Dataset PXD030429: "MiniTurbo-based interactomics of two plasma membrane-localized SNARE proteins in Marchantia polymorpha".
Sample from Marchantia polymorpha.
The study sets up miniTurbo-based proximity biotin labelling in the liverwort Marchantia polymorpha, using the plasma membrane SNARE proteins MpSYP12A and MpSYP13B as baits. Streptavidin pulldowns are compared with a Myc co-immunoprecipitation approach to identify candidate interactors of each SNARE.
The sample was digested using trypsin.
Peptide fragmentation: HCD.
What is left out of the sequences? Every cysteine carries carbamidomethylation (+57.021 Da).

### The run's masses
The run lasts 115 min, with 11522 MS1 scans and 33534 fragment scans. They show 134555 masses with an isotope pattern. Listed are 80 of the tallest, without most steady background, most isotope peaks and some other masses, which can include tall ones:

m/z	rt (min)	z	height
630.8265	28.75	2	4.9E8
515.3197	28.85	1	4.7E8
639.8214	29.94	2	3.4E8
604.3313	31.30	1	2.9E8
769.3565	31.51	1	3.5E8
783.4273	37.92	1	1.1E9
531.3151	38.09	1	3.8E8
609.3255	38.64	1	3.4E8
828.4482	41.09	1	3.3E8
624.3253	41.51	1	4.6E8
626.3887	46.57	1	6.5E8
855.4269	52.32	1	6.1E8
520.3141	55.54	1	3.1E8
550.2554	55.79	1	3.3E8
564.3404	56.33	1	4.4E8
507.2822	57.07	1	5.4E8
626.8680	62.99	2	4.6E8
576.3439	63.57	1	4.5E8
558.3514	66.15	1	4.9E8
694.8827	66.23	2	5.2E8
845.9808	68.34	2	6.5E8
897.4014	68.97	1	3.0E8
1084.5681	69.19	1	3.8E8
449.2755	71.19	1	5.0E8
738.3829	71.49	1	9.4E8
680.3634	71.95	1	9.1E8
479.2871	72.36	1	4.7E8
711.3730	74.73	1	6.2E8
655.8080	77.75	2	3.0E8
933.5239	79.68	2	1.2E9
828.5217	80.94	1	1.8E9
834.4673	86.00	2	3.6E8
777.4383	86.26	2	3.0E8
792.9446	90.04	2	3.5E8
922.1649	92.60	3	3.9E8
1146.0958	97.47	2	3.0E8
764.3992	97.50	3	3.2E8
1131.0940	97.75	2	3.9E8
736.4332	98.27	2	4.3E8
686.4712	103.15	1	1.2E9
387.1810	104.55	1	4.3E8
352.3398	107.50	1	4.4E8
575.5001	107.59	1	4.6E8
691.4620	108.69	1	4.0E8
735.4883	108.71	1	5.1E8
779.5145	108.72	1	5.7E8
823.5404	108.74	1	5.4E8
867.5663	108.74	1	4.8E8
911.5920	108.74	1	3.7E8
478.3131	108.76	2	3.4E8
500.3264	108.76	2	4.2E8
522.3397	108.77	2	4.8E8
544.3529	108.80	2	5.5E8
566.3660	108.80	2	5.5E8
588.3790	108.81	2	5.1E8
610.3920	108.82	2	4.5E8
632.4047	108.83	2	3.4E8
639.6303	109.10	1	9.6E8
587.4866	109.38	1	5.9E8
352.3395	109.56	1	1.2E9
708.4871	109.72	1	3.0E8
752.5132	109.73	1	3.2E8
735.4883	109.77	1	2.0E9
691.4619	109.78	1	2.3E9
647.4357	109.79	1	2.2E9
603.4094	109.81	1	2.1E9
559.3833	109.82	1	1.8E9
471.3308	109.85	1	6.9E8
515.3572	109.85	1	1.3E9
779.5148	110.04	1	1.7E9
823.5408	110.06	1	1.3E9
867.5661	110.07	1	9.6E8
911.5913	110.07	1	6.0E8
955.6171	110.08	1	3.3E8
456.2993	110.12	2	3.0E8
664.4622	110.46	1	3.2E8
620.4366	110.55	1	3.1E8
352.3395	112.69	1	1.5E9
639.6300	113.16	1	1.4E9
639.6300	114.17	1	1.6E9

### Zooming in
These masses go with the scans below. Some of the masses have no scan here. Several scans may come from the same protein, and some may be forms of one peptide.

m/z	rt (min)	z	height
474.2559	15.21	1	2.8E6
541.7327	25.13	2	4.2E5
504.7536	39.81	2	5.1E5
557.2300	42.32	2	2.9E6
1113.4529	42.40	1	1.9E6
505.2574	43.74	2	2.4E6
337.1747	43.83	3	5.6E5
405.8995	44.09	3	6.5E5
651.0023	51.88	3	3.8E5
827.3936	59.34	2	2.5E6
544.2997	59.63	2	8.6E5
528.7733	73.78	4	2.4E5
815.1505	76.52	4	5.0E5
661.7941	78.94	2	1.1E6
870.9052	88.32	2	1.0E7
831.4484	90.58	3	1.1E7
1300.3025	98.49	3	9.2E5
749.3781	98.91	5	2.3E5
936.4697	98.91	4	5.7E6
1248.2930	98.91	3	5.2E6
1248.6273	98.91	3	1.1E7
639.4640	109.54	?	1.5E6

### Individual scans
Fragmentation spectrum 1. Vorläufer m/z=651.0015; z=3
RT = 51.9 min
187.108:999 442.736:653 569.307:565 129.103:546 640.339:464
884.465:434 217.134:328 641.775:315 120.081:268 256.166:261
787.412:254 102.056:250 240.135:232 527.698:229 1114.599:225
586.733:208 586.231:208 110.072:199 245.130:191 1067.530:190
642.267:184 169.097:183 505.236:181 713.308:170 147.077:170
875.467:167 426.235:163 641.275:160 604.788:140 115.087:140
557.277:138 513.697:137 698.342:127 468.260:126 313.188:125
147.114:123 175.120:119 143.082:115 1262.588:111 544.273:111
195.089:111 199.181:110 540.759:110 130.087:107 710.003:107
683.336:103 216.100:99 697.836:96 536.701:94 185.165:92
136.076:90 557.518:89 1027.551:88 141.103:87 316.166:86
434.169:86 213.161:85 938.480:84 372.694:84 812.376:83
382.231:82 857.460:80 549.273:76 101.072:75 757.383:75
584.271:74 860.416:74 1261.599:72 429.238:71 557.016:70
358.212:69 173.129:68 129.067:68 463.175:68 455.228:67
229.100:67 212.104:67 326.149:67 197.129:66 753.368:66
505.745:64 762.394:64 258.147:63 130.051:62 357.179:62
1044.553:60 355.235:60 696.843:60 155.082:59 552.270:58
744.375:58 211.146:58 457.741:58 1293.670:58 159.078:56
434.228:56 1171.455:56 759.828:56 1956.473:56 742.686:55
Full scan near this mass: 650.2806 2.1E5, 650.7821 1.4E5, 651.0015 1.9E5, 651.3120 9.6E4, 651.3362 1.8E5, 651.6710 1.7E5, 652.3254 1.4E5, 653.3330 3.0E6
Interpreted peaks:
147.114  y1+ +K
358.212  y3+ +NP
569.307  y5+ +PN
640.339  y6+ +A
787.412  y7+ +F
884.465  y8+ +P
442.736  y8++
143.082  b2+ +AA
256.166  b3+ +I
355.235  b4+ +V
1067.530  b10+
129.103  y1-H2O+
130.087  y1-NH3+
455.228  y4-NH3+
552.270  y5-NH3+
434.228  y8-NH3++
1293.670  b12-H2O+
683.336  b13-NH3++
115.087  a2+
316.166  internal PFA
326.149  internal PNN
102.056  imm E
120.081  imm F
Best match: AAIVKPNDEEPFAPNNPK (0.99)
From: 1-phosphatidylinositol 4-kinase (AXG93_3911s1470, A0A176W4S3)

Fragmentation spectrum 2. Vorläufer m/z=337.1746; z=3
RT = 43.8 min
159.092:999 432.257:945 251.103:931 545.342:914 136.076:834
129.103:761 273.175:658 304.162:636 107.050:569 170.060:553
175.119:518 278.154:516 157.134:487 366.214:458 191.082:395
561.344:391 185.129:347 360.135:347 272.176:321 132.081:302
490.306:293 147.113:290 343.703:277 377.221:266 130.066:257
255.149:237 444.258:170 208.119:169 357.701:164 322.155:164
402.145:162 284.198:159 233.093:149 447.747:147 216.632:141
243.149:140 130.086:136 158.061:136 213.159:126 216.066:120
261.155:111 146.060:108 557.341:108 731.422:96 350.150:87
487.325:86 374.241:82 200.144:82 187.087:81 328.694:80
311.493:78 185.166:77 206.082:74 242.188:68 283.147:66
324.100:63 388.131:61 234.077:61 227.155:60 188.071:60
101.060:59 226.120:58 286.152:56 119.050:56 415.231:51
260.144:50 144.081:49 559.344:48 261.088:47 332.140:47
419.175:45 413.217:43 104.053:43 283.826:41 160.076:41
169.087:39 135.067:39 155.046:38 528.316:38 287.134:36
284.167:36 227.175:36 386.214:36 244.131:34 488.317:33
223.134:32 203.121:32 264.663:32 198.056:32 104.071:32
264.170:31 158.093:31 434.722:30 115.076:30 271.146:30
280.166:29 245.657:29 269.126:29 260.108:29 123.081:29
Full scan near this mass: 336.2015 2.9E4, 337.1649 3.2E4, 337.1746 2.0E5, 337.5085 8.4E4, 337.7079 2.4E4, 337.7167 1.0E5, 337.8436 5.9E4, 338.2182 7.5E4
Interpreted peaks:
175.119  y1+ +R
304.162  y2+ +E
432.257  y3+ +K
216.632  y3++
545.342  y4+ +L
273.175  y4++
731.422  y5+ +W
366.214  y5++
447.747  y6++ +Y
158.093  y1-NH3+
286.152  y2-H2O+
287.134  y2-NH3+
415.231  y3-NH3+
208.119  y3-NH3++
528.316  y4-NH3+
264.170  y4-H2O++
264.663  y4-NH3++
357.701  y5-NH3++
261.088  b2-H2O+
251.103  a2+
242.188  internal LK
322.155  internal YW-CO
350.150  internal YW
136.076  imm Y
159.092  imm W
Best match: DYWLKER (0.99)
From: Uncharacterized protein (AXG93_1200s1820, A0A176WJC5)

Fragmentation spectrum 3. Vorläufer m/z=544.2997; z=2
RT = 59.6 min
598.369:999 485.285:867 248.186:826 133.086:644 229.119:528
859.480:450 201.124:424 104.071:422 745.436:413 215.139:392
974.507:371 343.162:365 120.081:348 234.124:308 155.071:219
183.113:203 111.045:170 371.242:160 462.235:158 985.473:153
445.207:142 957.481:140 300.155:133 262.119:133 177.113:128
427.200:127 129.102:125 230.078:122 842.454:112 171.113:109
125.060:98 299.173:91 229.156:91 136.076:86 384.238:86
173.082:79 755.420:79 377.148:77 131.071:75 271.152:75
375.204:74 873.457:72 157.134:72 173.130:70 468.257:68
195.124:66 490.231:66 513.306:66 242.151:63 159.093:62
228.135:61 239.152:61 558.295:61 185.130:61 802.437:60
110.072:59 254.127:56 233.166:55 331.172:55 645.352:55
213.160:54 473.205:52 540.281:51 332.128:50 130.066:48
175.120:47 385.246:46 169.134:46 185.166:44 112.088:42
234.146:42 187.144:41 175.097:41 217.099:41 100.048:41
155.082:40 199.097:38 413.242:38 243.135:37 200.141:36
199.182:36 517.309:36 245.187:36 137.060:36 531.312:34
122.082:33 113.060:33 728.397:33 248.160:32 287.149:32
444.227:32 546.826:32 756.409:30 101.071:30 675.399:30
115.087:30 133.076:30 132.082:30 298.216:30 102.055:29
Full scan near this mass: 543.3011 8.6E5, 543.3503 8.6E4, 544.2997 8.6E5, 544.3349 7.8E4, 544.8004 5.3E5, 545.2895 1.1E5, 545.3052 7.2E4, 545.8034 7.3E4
Interpreted peaks:
215.139  y2+ +PV
371.242  y3+ +R
485.285  y4+ +N
598.369  y5+ +I
745.436  y6+ +F
859.480  y7+ +N
974.507  y8+ +D
229.119  b2+ +LD
343.162  b3+ +N
490.231  b4+ +F
873.457  b7+ +INR
468.257  y4-NH3+
842.454  y7-NH3+
957.481  y8-NH3+
473.205  b4-NH3+
201.124  a2+
462.235  a4+
200.141  internal IN-CO
228.135  internal IN
230.078  internal DN
234.124  internal NF-CO
262.119  internal NF
271.152  internal NR
375.204  internal NFI
377.148  internal DNF
384.238  internal INR
112.088  imm R-NH3
120.081  imm F
Best match: LDNFINRPV (0.99)
From: Bifunctional ligase/repressor BirA (birA, P06709, Escherichia coli), a common contaminant

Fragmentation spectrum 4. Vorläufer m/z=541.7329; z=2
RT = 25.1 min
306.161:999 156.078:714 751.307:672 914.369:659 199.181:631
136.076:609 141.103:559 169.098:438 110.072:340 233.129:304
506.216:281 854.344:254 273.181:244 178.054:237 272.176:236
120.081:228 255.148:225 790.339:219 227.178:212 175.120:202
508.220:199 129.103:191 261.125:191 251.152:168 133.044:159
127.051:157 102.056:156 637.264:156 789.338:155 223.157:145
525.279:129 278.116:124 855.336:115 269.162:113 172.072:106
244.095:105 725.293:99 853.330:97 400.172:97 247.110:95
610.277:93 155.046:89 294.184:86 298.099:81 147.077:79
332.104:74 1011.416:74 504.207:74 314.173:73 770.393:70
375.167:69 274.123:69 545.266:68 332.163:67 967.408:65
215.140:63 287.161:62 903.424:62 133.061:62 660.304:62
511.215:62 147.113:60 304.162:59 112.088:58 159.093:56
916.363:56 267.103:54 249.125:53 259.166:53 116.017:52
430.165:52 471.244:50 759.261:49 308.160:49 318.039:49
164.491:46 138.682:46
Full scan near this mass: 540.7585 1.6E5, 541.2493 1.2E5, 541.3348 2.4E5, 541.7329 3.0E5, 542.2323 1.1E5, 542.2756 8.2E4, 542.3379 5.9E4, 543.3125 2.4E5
Interpreted peaks:
175.120  y1+ +R
306.161  y2+ +M
508.220  y4+ +SD
637.264  y5+ +E
751.307  y6+ +N
914.369  y7+ +Y
1011.416  y8+ +P
506.216  y8++
169.098  b2+ +AP
332.163  b3+ +Y
141.103  a2+
375.167  internal PYN
102.056  imm E
112.088  imm R-NH3
136.076  imm Y
Best match: APYNESDMR (0.99)
From: Lariat debranching enzyme C-terminal domain-containing protein (AXG93_3426s1270, A0A176VC48)

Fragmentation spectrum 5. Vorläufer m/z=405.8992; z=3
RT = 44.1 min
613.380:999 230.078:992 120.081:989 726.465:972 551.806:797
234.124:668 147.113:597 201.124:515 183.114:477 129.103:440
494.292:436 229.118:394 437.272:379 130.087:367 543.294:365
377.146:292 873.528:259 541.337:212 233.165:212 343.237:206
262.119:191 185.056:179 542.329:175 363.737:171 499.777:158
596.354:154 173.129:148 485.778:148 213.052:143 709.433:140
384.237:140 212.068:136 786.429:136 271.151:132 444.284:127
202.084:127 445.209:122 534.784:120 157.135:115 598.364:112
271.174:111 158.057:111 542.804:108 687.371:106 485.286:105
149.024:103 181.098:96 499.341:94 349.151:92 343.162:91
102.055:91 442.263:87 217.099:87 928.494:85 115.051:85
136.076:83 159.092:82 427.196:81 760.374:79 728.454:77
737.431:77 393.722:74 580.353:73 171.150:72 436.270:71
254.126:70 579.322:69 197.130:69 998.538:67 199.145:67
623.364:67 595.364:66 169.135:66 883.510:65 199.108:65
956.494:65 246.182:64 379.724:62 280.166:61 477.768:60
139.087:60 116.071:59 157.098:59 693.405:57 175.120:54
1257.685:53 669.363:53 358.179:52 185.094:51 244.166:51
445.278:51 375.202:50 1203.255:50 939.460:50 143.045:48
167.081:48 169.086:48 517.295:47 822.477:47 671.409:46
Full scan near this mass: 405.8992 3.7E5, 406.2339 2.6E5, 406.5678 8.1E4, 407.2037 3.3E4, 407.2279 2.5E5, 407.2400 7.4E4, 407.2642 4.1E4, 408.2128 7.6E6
Relative to scan 3, this peptide measures about 128.09 Da heavier. Shared peaks include that scan's b2+ and b3+. Moved by the same mass: scan 3's y2+ to 343.237 (y3+ here), y3+ to 499.341 (y4+ here), y4+ to 613.380 (y5+ here), y5+ to 726.465 (y6+ here), y6+ to 873.528 (y7+ here).
Interpreted peaks:
147.113  y1+ +K
246.182  y2+ +V
343.237  y3+ +P
499.341  y4+ +R
613.380  y5+ +N
726.465  y6+ +I
363.737  y6++
873.528  y7+ +F
437.272  y7++
494.292  y8++ +N
551.806  y9++ +D
229.118  b2+ +LD
343.162  b3+ +N
129.103  y1-H2O+
130.087  y1-NH3+
596.354  y5-NH3+
709.433  y6-NH3+
485.778  y8-NH3++
542.804  y9-H2O++
543.294  y9-NH3++
201.124  a2+
169.135  internal PV-CO
197.130  internal PV
202.084  internal DN-CO
230.078  internal DN
234.124  internal NF-CO
262.119  internal NF
271.151  internal NR
375.202  internal NFI
377.146  internal DNF
384.237  internal INR
120.081  imm F
Best match: LDNFINRPVK (0.99)
From: Bifunctional ligase/repressor BirA (birA, P06709, Escherichia coli), a common contaminant

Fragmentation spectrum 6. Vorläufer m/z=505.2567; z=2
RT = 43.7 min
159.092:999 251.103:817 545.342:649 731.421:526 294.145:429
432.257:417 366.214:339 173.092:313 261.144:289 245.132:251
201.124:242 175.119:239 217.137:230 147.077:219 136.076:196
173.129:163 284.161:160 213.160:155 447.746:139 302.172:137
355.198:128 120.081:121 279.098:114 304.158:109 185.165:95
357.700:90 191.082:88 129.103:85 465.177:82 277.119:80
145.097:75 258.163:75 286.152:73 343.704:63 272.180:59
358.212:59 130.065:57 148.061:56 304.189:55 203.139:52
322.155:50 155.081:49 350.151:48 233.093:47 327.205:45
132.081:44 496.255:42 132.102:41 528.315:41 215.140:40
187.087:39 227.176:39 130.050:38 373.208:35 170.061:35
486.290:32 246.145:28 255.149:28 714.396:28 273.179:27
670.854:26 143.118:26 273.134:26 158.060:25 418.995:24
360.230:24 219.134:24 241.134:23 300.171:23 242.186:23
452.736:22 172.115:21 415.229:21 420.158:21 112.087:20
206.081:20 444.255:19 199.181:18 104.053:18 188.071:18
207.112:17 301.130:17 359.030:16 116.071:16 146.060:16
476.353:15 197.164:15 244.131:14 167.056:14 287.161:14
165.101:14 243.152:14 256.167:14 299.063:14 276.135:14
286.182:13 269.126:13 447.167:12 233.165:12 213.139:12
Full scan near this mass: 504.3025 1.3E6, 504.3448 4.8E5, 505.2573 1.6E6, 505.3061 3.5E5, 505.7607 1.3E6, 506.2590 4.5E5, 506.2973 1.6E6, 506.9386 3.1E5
The same neutral mass as scan 2, in a different charge state and at about the same time. The peaks in common include scan 2's y1+, y3+, y4+, y5+, y5++ and y6++.
Interpreted peaks:
175.119  y1+ +R
432.257  y3+ +KE
545.342  y4+ +L
731.421  y5+ +W
366.214  y5++
447.746  y6++ +Y
279.098  b2+ +DY
465.177  b3+ +W
286.152  y2-H2O+
415.229  y3-NH3+
528.315  y4-NH3+
714.396  y5-NH3+
357.700  y5-NH3++
447.167  b3-H2O+
251.103  a2+
496.255  p-H2O++
242.186  internal LK
300.171  internal WL
322.155  internal YW-CO
350.151  internal YW
112.087  imm R-NH3
136.076  imm Y
159.092  imm W
Best match: DYWLKER (0.99)
From: Uncharacterized protein (AXG93_1200s1820, A0A176WJC5)

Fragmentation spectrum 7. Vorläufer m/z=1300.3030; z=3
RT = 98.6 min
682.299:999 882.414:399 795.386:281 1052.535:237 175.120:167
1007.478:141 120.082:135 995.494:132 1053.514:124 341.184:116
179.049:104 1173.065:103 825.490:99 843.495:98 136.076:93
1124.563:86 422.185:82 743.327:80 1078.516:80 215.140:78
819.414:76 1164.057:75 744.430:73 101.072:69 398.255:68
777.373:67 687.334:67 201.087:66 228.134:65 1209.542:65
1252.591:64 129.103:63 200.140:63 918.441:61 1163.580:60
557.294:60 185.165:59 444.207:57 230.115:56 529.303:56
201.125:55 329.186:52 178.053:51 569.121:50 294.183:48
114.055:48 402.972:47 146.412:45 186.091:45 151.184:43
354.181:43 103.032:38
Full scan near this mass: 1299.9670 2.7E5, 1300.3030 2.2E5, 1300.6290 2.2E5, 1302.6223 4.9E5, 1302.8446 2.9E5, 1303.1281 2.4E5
Interpreted peaks:
175.120  y1+ +R
422.185  y3+ +SC
682.299  y5+ +PY
795.386  y6+ +L
882.414  y7+ +S
995.494  y8+ +L
1052.535  y9+ +G
1252.591  y11+ +EA
201.125  b2+ +VT
529.303  b5+ +LNT
777.373  y6-H2O+
200.140  internal LN-CO
201.087  internal AE
215.140  internal TL
228.134  internal LN
329.186  internal TLN
101.072  imm Q
136.076  imm Y
Best match: VTLNTPTGQSVIDVDDDVYILDAAEEAGLSLPYSCR selected as M+2 (0.90)
From: Ferredoxin (AXG93_1502s1250, A0A176WFG5)

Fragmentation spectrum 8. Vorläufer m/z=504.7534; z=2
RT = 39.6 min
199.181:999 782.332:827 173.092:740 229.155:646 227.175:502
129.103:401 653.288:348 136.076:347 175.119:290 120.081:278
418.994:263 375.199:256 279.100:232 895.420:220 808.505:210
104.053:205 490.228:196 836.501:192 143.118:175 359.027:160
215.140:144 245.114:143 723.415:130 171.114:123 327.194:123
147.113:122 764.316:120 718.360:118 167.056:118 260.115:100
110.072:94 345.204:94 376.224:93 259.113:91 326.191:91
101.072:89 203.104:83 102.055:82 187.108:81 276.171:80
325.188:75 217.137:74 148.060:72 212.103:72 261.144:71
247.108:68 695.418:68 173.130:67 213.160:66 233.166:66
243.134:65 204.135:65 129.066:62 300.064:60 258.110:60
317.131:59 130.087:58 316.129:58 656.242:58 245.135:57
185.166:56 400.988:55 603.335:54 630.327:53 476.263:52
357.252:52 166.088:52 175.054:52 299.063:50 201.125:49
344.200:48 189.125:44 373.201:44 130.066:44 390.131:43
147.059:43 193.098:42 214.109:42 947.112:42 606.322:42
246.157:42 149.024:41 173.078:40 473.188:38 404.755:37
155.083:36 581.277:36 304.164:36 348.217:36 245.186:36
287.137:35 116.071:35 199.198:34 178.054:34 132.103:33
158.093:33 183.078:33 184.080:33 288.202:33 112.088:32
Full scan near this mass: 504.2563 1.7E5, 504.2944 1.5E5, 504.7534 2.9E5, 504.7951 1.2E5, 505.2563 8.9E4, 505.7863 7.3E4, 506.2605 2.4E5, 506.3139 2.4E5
Interpreted peaks:
175.119  y1+ +R
304.164  y2+ +E
375.199  y3+ +A
490.228  y4+ +D
653.288  y5+ +Y
782.332  y6+ +E
895.420  y7+ +L
227.175  b2+ +LL
158.093  y1-NH3+
287.137  y2-NH3+
764.316  y6-H2O+
199.181  a2+
102.055  imm E
112.088  imm R-NH3
136.076  imm Y
Best match: LLEYDAER (0.99)
From: PUA domain-containing protein (Mp_4g12650, A0AAF6B991)

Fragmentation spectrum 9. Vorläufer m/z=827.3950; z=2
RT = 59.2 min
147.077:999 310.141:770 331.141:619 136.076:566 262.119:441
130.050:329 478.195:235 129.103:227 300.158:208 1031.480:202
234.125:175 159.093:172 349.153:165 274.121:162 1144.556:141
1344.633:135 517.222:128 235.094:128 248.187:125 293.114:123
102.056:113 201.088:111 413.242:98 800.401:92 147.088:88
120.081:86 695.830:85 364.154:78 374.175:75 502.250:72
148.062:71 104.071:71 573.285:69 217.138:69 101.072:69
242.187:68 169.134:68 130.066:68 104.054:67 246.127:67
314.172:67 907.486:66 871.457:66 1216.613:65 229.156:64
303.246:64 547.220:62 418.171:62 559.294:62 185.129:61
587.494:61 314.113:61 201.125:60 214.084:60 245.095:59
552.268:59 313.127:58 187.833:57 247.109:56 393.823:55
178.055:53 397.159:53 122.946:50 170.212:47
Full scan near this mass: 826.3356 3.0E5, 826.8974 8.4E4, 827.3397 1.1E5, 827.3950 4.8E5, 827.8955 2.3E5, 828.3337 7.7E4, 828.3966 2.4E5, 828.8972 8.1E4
Interpreted peaks:
147.077  y1+ +Q
310.141  y2+ +Y
300.158  b3+ +IGE
413.242  b4+ +L
800.401  b8+
871.457  b9+ +A
1031.480  b10+ +C
1144.556  b11+ +I
1344.633  b13+ +AE
130.050  y1-NH3+
293.114  y2-NH3+
185.129  internal IA
201.088  internal AE
242.187  internal LK
246.127  internal CI-CO
274.121  internal CI
314.172  internal IAE
364.154  internal AEY
101.072  imm Q
102.056  imm E
136.076  imm Y
Best match: IGELKSGDACIAEYQ (0.99)
From: Bifunctional ligase/repressor BirA (birA, P06709, Escherichia coli), a common contaminant

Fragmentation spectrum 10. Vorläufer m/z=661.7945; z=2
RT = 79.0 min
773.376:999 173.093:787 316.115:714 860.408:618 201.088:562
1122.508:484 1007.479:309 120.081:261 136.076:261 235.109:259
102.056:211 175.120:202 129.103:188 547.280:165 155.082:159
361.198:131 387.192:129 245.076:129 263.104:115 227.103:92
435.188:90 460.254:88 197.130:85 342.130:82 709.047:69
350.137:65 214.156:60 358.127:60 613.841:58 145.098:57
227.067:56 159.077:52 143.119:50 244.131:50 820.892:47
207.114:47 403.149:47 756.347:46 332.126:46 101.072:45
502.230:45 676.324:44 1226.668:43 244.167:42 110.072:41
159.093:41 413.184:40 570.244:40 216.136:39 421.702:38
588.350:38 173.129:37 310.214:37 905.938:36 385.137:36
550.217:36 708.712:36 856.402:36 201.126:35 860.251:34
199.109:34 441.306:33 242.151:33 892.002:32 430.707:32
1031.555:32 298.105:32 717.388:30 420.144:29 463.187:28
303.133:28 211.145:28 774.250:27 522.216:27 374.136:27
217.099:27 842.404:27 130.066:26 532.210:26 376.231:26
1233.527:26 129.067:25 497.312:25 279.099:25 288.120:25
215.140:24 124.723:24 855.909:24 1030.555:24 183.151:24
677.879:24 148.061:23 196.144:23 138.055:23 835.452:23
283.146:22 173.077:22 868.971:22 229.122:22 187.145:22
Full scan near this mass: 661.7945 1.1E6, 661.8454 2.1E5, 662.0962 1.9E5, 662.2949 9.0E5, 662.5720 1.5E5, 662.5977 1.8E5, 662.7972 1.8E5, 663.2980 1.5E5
Interpreted peaks:
175.120  y1+ +R
361.198  y2+ +W
547.280  y3+ +W
676.324  y4+ +E
773.376  y5+ +P
387.192  y5++
860.408  y6+ +S
430.707  y6++
1007.479  y7+ +F
1122.508  y8+ +D
201.088  b2+ +AE
316.115  b3+ +D
463.187  b4+ +F
550.217  b5+ +S
756.347  y5-NH3+
842.404  y6-H2O+
421.702  y6-H2O++
1233.527  y9-H2O+
298.105  b3-H2O+
532.210  b5-H2O+
173.093  a2+
288.120  a3+
435.188  a4+
199.109  internal PE-CO
207.114  internal FS-CO
217.099  internal FS-H2O
227.067  internal ED-H2O
227.103  internal PE
235.109  internal FS
245.076  internal ED
263.104  internal DF
332.126  internal DFS-H2O
350.137  internal DFS
413.184  internal PEW
102.056  imm E
120.081  imm F
159.093  imm W
Best match: AEDFSPEWWR (0.99)
From: Uncharacterized protein (AXG93_1200s1820, A0A176WJC5)

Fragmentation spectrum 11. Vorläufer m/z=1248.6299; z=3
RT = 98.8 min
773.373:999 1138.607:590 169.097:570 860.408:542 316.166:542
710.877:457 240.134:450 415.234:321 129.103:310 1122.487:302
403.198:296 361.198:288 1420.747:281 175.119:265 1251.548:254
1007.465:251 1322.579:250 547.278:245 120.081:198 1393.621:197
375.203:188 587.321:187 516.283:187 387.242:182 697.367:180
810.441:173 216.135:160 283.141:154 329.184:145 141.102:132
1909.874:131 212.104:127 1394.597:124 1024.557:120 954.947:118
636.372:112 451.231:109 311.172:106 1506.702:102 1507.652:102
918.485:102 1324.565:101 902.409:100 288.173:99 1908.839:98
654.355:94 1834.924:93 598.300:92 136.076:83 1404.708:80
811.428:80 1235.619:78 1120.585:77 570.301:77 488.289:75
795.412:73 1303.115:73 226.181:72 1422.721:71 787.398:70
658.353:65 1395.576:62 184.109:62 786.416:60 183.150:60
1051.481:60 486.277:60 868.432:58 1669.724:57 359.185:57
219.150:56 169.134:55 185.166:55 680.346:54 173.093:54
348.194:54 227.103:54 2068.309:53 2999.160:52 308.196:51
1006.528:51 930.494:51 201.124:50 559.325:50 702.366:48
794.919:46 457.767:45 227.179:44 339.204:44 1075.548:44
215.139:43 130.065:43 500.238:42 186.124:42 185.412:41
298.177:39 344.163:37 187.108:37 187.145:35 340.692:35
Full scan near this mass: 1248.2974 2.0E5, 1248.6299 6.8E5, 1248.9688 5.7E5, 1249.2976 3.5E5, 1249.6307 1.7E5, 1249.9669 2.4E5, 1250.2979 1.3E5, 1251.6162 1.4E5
Interpreted peaks:
175.119  y1+ +R
361.198  y2+ +W
547.278  y3+ +W
773.373  y5+ +PE
860.408  y6+ +S
1007.465  y7+ +F
1122.487  y8+ +D
1251.548  y9+ +E
1322.579  y10+ +A
1393.621  y11+ +A
1506.702  y12+ +L
954.947  y16++
1303.115  y23++
811.428  b8+
570.301  b11++ +TLN
795.412  b16++
918.485  b18++ +FV
1404.708  b14-NH3+
702.366  b14-H2O++
786.416  b16-H2O++
240.134  internal APA
283.141  internal PNA
298.177  internal PIS
308.196  internal PPI
311.172  internal TLN-H2O
316.166  internal PAF
329.184  internal TLN
339.204  internal VPAA
348.194  internal AYL
403.198  internal PAAY
415.234  internal PAFV
451.231  internal PNAPA
516.283  internal PAAYL
587.321  internal PAAYLA
598.300  internal PNAPAF
120.081  imm F
136.076  imm Y
Best match: [+43.0058]-ASKPPISSTLNPNAPAFVPAAYLAAEDFSPEWWR (0.30)
From: Uncharacterized protein (AXG93_1200s1820, A0A176WJC5), if the peptide is right

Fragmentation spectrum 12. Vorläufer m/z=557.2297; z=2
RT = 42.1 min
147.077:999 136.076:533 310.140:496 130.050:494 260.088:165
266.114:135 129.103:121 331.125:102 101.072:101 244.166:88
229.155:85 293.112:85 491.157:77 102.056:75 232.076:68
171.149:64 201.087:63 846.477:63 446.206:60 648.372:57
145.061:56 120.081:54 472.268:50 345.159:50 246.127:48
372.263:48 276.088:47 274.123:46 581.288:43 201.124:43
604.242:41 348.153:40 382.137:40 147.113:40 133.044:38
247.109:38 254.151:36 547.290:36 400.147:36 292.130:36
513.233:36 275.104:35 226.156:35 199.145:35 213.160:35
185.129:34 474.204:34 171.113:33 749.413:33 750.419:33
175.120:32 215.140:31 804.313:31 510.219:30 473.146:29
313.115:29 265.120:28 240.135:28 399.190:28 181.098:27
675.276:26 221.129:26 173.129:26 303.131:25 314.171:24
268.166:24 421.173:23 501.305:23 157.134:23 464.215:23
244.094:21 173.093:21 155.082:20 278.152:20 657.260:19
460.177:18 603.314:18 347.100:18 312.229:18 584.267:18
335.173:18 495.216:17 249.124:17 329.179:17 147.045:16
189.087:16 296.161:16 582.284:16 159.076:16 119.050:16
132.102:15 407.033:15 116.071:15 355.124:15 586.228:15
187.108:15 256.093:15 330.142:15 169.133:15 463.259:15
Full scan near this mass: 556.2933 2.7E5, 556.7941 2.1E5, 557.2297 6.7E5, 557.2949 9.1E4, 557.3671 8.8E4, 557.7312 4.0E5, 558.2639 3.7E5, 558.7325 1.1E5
Compared with scan 9, the neutral mass is about 540.33 Da lighter. The peaks in common include scan 9's y1+ and y2+. Shifted by that mass: scan 9's b9+ to 331.125 (b4+ here), b10+ to 491.157 (b5+ here), b13+ to 804.313 (b8+ here).
Interpreted peaks:
147.077  y1+ +Q
310.140  y2+ +Y
510.219  y4+ +AE
145.061  b2+ +SG
260.088  b3+ +D
331.125  b4+ +A
491.157  b5+ +C
604.242  b6+ +I
675.276  b7+ +A
804.313  b8+ +E
130.050  y1-NH3+
292.130  y2-H2O+
293.112  y2-NH3+
421.173  y3-H2O+
313.115  b4-H2O+
473.146  b5-H2O+
586.228  b6-H2O+
657.260  b7-H2O+
303.131  a4+
157.134  internal IA-CO
173.093  internal AE-CO
185.129  internal IA
201.087  internal AE
232.076  internal AC
244.094  internal GDA
246.127  internal CI-CO
274.123  internal CI
296.161  internal IAE-H2O
314.171  internal IAE
345.159  internal ACI
347.100  internal DAC
474.204  internal CIAE
101.072  imm Q
102.056  imm E
133.044  imm C(cam)
136.076  imm Y
Best match: SGDACIAEYQ (0.99)
From: Bifunctional ligase/repressor BirA (birA, P06709, Escherichia coli), a common contaminant

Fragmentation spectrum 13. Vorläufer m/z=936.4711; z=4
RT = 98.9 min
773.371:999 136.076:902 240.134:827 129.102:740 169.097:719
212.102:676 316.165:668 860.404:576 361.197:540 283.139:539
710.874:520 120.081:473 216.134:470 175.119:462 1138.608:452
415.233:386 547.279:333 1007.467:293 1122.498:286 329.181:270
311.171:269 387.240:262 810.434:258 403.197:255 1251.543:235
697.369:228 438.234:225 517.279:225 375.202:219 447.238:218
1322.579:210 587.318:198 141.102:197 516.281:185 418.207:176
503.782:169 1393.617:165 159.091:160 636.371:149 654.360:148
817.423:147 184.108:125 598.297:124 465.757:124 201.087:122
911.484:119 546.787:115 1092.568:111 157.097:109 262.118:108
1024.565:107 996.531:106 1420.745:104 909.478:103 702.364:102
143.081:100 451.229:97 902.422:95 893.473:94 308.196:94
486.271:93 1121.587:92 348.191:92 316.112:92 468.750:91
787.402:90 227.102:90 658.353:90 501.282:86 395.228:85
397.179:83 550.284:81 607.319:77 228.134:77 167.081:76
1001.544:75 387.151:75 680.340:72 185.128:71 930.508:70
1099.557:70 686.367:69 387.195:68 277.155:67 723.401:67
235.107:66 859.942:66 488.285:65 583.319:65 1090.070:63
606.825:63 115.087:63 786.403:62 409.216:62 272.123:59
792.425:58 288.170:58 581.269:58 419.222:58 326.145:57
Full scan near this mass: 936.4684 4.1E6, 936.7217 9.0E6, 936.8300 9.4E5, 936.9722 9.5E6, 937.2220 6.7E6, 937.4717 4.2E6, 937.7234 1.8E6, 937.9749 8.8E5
Compared with scan 10, this peptide measures about 2420.28 Da heavier. The peaks in common include that scan's y1+, y2+, y3+, y5+, y6+, y7+ and y8+.
Interpreted peaks:
175.119  y1+ +R
361.197  y2+ +W
547.279  y3+ +W
773.371  y5+ +PE
860.404  y6+ +S
1007.467  y7+ +F
1122.498  y8+ +D
1251.543  y9+ +E
1322.579  y10+ +A
1393.617  y11+ +A
201.087  b2+ +[+42.0106]-AS
329.181  b3+ +K
636.371  b6+ +PPI
723.401  b7+ +S
810.434  b8+ +S
911.484  b9+ +T
1024.565  b10+ +L
1138.608  b11+ +N
1420.745  b14+ +PNA
710.874  b14++
311.171  b3-H2O+
792.425  b8-H2O+
893.473  b9-H2O+
447.238  b9-H2O++
503.782  b10-H2O++
1121.587  b11-NH3+
702.364  b14-NH3++
786.403  b16-NH3++
859.942  b17-NH3++
909.478  b18-NH3++
115.087  internal AA-CO
141.102  internal AP-CO
143.081  internal AA
169.097  internal AP
184.108  internal NP-CO
185.128  internal LA
212.102  internal NP
216.134  internal SK
227.102  internal PE
228.134  internal LN
235.107  internal AY
240.134  internal APA
272.123  internal AAE
277.155  internal YL
283.139  internal PNA
308.196  internal PPI
316.112  internal AED
316.165  internal PAF
326.145  internal NPN
348.191  internal AYL
387.151  internal AAED
395.228  internal PPIS
403.197  internal PAAY
415.233  internal PAFV
451.229  internal PNAPA
516.281  internal PAAYL
583.319  internal PAFVPA
587.318  internal PAAYLA
598.297  internal PNAPAF
120.081  imm F
136.076  imm Y
159.091  imm W
Best match: [+42.0106]-ASKPPISSTLNPNAPAFVPAAYLAAEDFSPEWWR (0.99)
From: Uncharacterized protein (AXG93_1200s1820, A0A176WJC5)

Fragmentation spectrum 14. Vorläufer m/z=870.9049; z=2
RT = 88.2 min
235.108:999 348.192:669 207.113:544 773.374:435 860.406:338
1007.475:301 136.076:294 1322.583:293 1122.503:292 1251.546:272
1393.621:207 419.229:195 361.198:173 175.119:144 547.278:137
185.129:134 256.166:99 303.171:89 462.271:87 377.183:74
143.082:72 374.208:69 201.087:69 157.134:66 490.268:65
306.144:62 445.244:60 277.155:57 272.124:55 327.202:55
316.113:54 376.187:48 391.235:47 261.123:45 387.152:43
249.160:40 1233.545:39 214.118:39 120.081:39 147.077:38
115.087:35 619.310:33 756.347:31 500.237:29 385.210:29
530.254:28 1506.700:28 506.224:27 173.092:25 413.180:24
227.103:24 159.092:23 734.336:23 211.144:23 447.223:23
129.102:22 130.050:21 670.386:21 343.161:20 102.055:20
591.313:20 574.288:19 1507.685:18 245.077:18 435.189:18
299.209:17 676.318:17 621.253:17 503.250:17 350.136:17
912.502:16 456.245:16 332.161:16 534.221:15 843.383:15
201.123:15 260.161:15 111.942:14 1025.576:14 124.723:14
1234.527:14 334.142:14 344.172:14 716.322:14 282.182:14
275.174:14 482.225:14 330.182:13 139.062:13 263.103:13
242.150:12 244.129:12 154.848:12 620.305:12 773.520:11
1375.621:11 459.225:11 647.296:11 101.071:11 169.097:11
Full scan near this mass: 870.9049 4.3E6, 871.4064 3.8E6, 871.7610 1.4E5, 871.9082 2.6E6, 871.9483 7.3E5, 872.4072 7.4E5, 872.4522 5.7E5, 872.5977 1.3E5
Relative to scan 10, the neutral mass is about 418.22 Da heavier. Recurring here: scan 10's y1+, y2+, y3+, y4+, y5+, y6+, y7+ and y8+. Moved by the same mass: scan 10's b2+ to 619.310 (b6+ here), b3+ to 734.336 (b7+ here).
Interpreted peaks:
175.119  y1+ +R
361.198  y2+ +W
547.278  y3+ +W
676.318  y4+ +E
773.374  y5+ +P
860.406  y6+ +S
1007.475  y7+ +F
1122.503  y8+ +D
1251.546  y9+ +E
1322.583  y10+ +A
1393.621  y11+ +A
1506.700  y12+ +L
235.108  b2+ +AY
348.192  b3+ +L
419.229  b4+ +A
490.268  b5+ +A
619.310  b6+ +E
734.336  b7+ +D
344.172  y2-NH3+
530.254  y3-NH3+
756.347  y5-NH3+
843.383  y6-NH3+
1234.527  y9-NH3+
330.182  b3-H2O+
716.322  b7-H2O+
207.113  a2+
391.235  a4+
462.271  a5+
591.313  a6+
115.087  internal AA-CO
143.082  internal AA
157.134  internal LA-CO
173.092  internal AE-CO
185.129  internal LA
201.087  internal AE
227.103  internal PE
245.077  internal ED
249.160  internal YL-CO
256.166  internal LAA
263.103  internal DF
272.124  internal AAE
277.155  internal YL
316.113  internal AED
332.161  internal FSP
350.136  internal DFS
385.210  internal LAAE
387.152  internal AAED
413.180  internal PEW
102.055  imm E
120.081  imm F
136.076  imm Y
159.092  imm W
Best match: AYLAAEDFSPEWWR (0.99)
From: Uncharacterized protein (AXG93_1200s1820, A0A176WJC5)

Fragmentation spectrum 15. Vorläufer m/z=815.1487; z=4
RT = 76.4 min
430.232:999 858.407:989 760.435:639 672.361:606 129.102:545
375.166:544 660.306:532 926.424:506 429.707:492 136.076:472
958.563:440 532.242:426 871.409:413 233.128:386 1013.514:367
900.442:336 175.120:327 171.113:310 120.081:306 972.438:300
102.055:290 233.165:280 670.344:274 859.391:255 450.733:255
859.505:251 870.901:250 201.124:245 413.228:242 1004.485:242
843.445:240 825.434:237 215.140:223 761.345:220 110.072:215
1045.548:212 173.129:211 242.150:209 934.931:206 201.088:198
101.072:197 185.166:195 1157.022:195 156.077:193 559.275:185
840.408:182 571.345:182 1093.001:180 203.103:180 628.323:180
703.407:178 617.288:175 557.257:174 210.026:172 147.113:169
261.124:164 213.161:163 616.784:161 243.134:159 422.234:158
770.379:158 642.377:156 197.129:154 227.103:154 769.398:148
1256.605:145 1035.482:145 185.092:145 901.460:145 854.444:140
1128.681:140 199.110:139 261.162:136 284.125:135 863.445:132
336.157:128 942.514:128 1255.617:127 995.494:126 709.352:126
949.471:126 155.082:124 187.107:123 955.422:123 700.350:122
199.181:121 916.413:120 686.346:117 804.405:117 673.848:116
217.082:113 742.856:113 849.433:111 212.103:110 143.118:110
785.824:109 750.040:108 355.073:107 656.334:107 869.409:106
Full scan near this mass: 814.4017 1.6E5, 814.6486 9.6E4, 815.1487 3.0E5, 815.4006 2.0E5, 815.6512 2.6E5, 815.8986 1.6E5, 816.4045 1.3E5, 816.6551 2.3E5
Interpreted peaks:
175.120  y1+ +R
532.242  y5+
660.306  y6+ +Q
761.345  y7+ +T
858.407  y8+ +P
429.707  y8++
972.438  y9+ +N
616.784  y11++ +PY
243.134  b2+ +EL
1013.514  b19++
840.408  y8-H2O+
955.422  y9-NH3+
854.444  b16-NH3++
1004.485  b19-H2O++
102.055  a1+
215.140  a2+
375.166  internal PYN
101.072  imm Q
110.072  imm H
120.081  imm F
136.076  imm Y
617.288  y11++ 13C
Best match: ELLSVHGKDSLPEFATTAEPYNPTQGGNER (0.90)
From: Lariat debranching enzyme C-terminal domain-containing protein (AXG93_3426s1270, A0A176VC48)

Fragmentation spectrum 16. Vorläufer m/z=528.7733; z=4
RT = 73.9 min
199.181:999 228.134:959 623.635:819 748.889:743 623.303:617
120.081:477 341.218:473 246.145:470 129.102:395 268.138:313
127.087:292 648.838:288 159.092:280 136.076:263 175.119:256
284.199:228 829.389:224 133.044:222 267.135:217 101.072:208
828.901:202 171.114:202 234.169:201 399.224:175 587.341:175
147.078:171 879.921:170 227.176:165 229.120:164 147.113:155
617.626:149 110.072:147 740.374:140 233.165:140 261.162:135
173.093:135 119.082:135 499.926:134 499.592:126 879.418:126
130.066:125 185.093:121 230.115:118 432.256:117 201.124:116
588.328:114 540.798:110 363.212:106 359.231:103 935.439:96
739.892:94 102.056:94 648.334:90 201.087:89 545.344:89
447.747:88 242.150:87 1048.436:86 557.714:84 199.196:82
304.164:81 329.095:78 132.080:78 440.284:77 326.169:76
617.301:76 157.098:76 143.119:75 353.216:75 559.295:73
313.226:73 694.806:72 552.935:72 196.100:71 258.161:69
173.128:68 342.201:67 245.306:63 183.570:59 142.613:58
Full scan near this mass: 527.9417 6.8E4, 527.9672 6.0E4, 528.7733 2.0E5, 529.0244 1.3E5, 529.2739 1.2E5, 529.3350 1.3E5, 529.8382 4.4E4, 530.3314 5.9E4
Against scan 2, the neutral mass is about 1102.56 Da heavier. Shared peaks include that scan's y1+, y2+, y3+, y4+ and y6++.
Interpreted peaks:
175.119  y1+ +R
304.164  y2+ +E
432.256  y3+ +K
545.344  y4+ +L
447.747  y6++ +YW
748.889  y11++
499.592  y11+++
828.901  y12++ +C
552.935  y12+++
879.418  y13++ +T
227.176  b2+ +LI
648.334  y9-NH3++
739.892  y11-H2O++
740.374  y11-NH3++
199.181  a2+
101.072  imm Q
102.056  imm E
120.081  imm F
133.044  imm C(cam)
136.076  imm Y
159.092  imm W
499.926  y11+++ 13C
879.921  y13++ 13C
Best match: LIQTCPSFRDYWLKER (0.99)
From: Uncharacterized protein (AXG93_1200s1820, A0A176WJC5)

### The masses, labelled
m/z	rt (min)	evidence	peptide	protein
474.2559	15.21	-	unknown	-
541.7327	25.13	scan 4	APYNESDMR	Lariat debranching enzyme C-terminal domain-containing protein (A0A176VC48)
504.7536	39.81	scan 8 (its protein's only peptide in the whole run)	LLEYDAER	PUA domain-containing protein (A0AAF6B991) (rests on one peptide)
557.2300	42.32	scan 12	SGDACIAEYQ	birA of Escherichia coli, a contaminant
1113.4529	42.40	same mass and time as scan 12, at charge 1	SGDACIAEYQ	birA of Escherichia coli, a contaminant
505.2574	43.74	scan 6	DYWLKER	Uncharacterized protein (A0A176WJC5)
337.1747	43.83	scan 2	DYWLKER	Uncharacterized protein (A0A176WJC5)
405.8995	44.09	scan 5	LDNFINRPVK	birA of Escherichia coli, a contaminant
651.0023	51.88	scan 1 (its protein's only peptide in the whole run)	AAIVKPNDEEPFAPNNPK	1-phosphatidylinositol 4-kinase (A0A176W4S3) (rests on one peptide)
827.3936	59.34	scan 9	IGELKSGDACIAEYQ	birA of Escherichia coli, a contaminant
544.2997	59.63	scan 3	LDNFINRPV	birA of Escherichia coli, a contaminant
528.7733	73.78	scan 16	LIQTCPSFRDYWLKER	Uncharacterized protein (A0A176WJC5)
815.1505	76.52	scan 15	ELLSVHGKDSLPEFATTAEPYNPTQGGNER	Lariat debranching enzyme C-terminal domain-containing protein (A0A176VC48)
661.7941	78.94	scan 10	AEDFSPEWWR	Uncharacterized protein (A0A176WJC5)
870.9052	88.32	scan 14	AYLAAEDFSPEWWR	Uncharacterized protein (A0A176WJC5)
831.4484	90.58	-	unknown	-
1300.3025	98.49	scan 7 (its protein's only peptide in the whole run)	VTLNTPTGQSVIDVDDDVYILDAAEEAGLSLPYSCR selected as M+2	Ferredoxin (A0A176WFG5) (rests on one peptide)
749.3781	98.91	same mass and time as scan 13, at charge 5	[+42.0106]-ASKPPISSTLNPNAPAFVPAAYLAAEDFSPEWWR	Uncharacterized protein (A0A176WJC5)
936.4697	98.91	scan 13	[+42.0106]-ASKPPISSTLNPNAPAFVPAAYLAAEDFSPEWWR	Uncharacterized protein (A0A176WJC5)
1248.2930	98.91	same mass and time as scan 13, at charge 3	[+42.0106]-ASKPPISSTLNPNAPAFVPAAYLAAEDFSPEWWR	Uncharacterized protein (A0A176WJC5)
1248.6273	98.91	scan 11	[+43.0058]-ASKPPISSTLNPNAPAFVPAAYLAAEDFSPEWWR (only a guess)	Uncharacterized protein (A0A176WJC5), if the peptide is right
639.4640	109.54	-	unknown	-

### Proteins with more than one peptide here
- Scans 2, 6, 10, 13, 14 and 16: 5 peptides of Uncharacterized protein (AXG93_1200s1820, A0A176WJC5). These scans cover residues 2-51 of its 187 residues. Scan 11 may belong here too.
- Scans 3, 5, 9 and 12: 4 peptides of Bifunctional ligase/repressor BirA (birA, P06709, Escherichia coli), a common contaminant. These scans cover residues 98-112 and 268-277 of its 321 residues.
- Scans 4 and 15: 2 peptides of Lariat debranching enzyme C-terminal domain-containing protein (AXG93_3426s1270, A0A176VC48). These scans cover residues 146-154 and 319-348 of its 443 residues.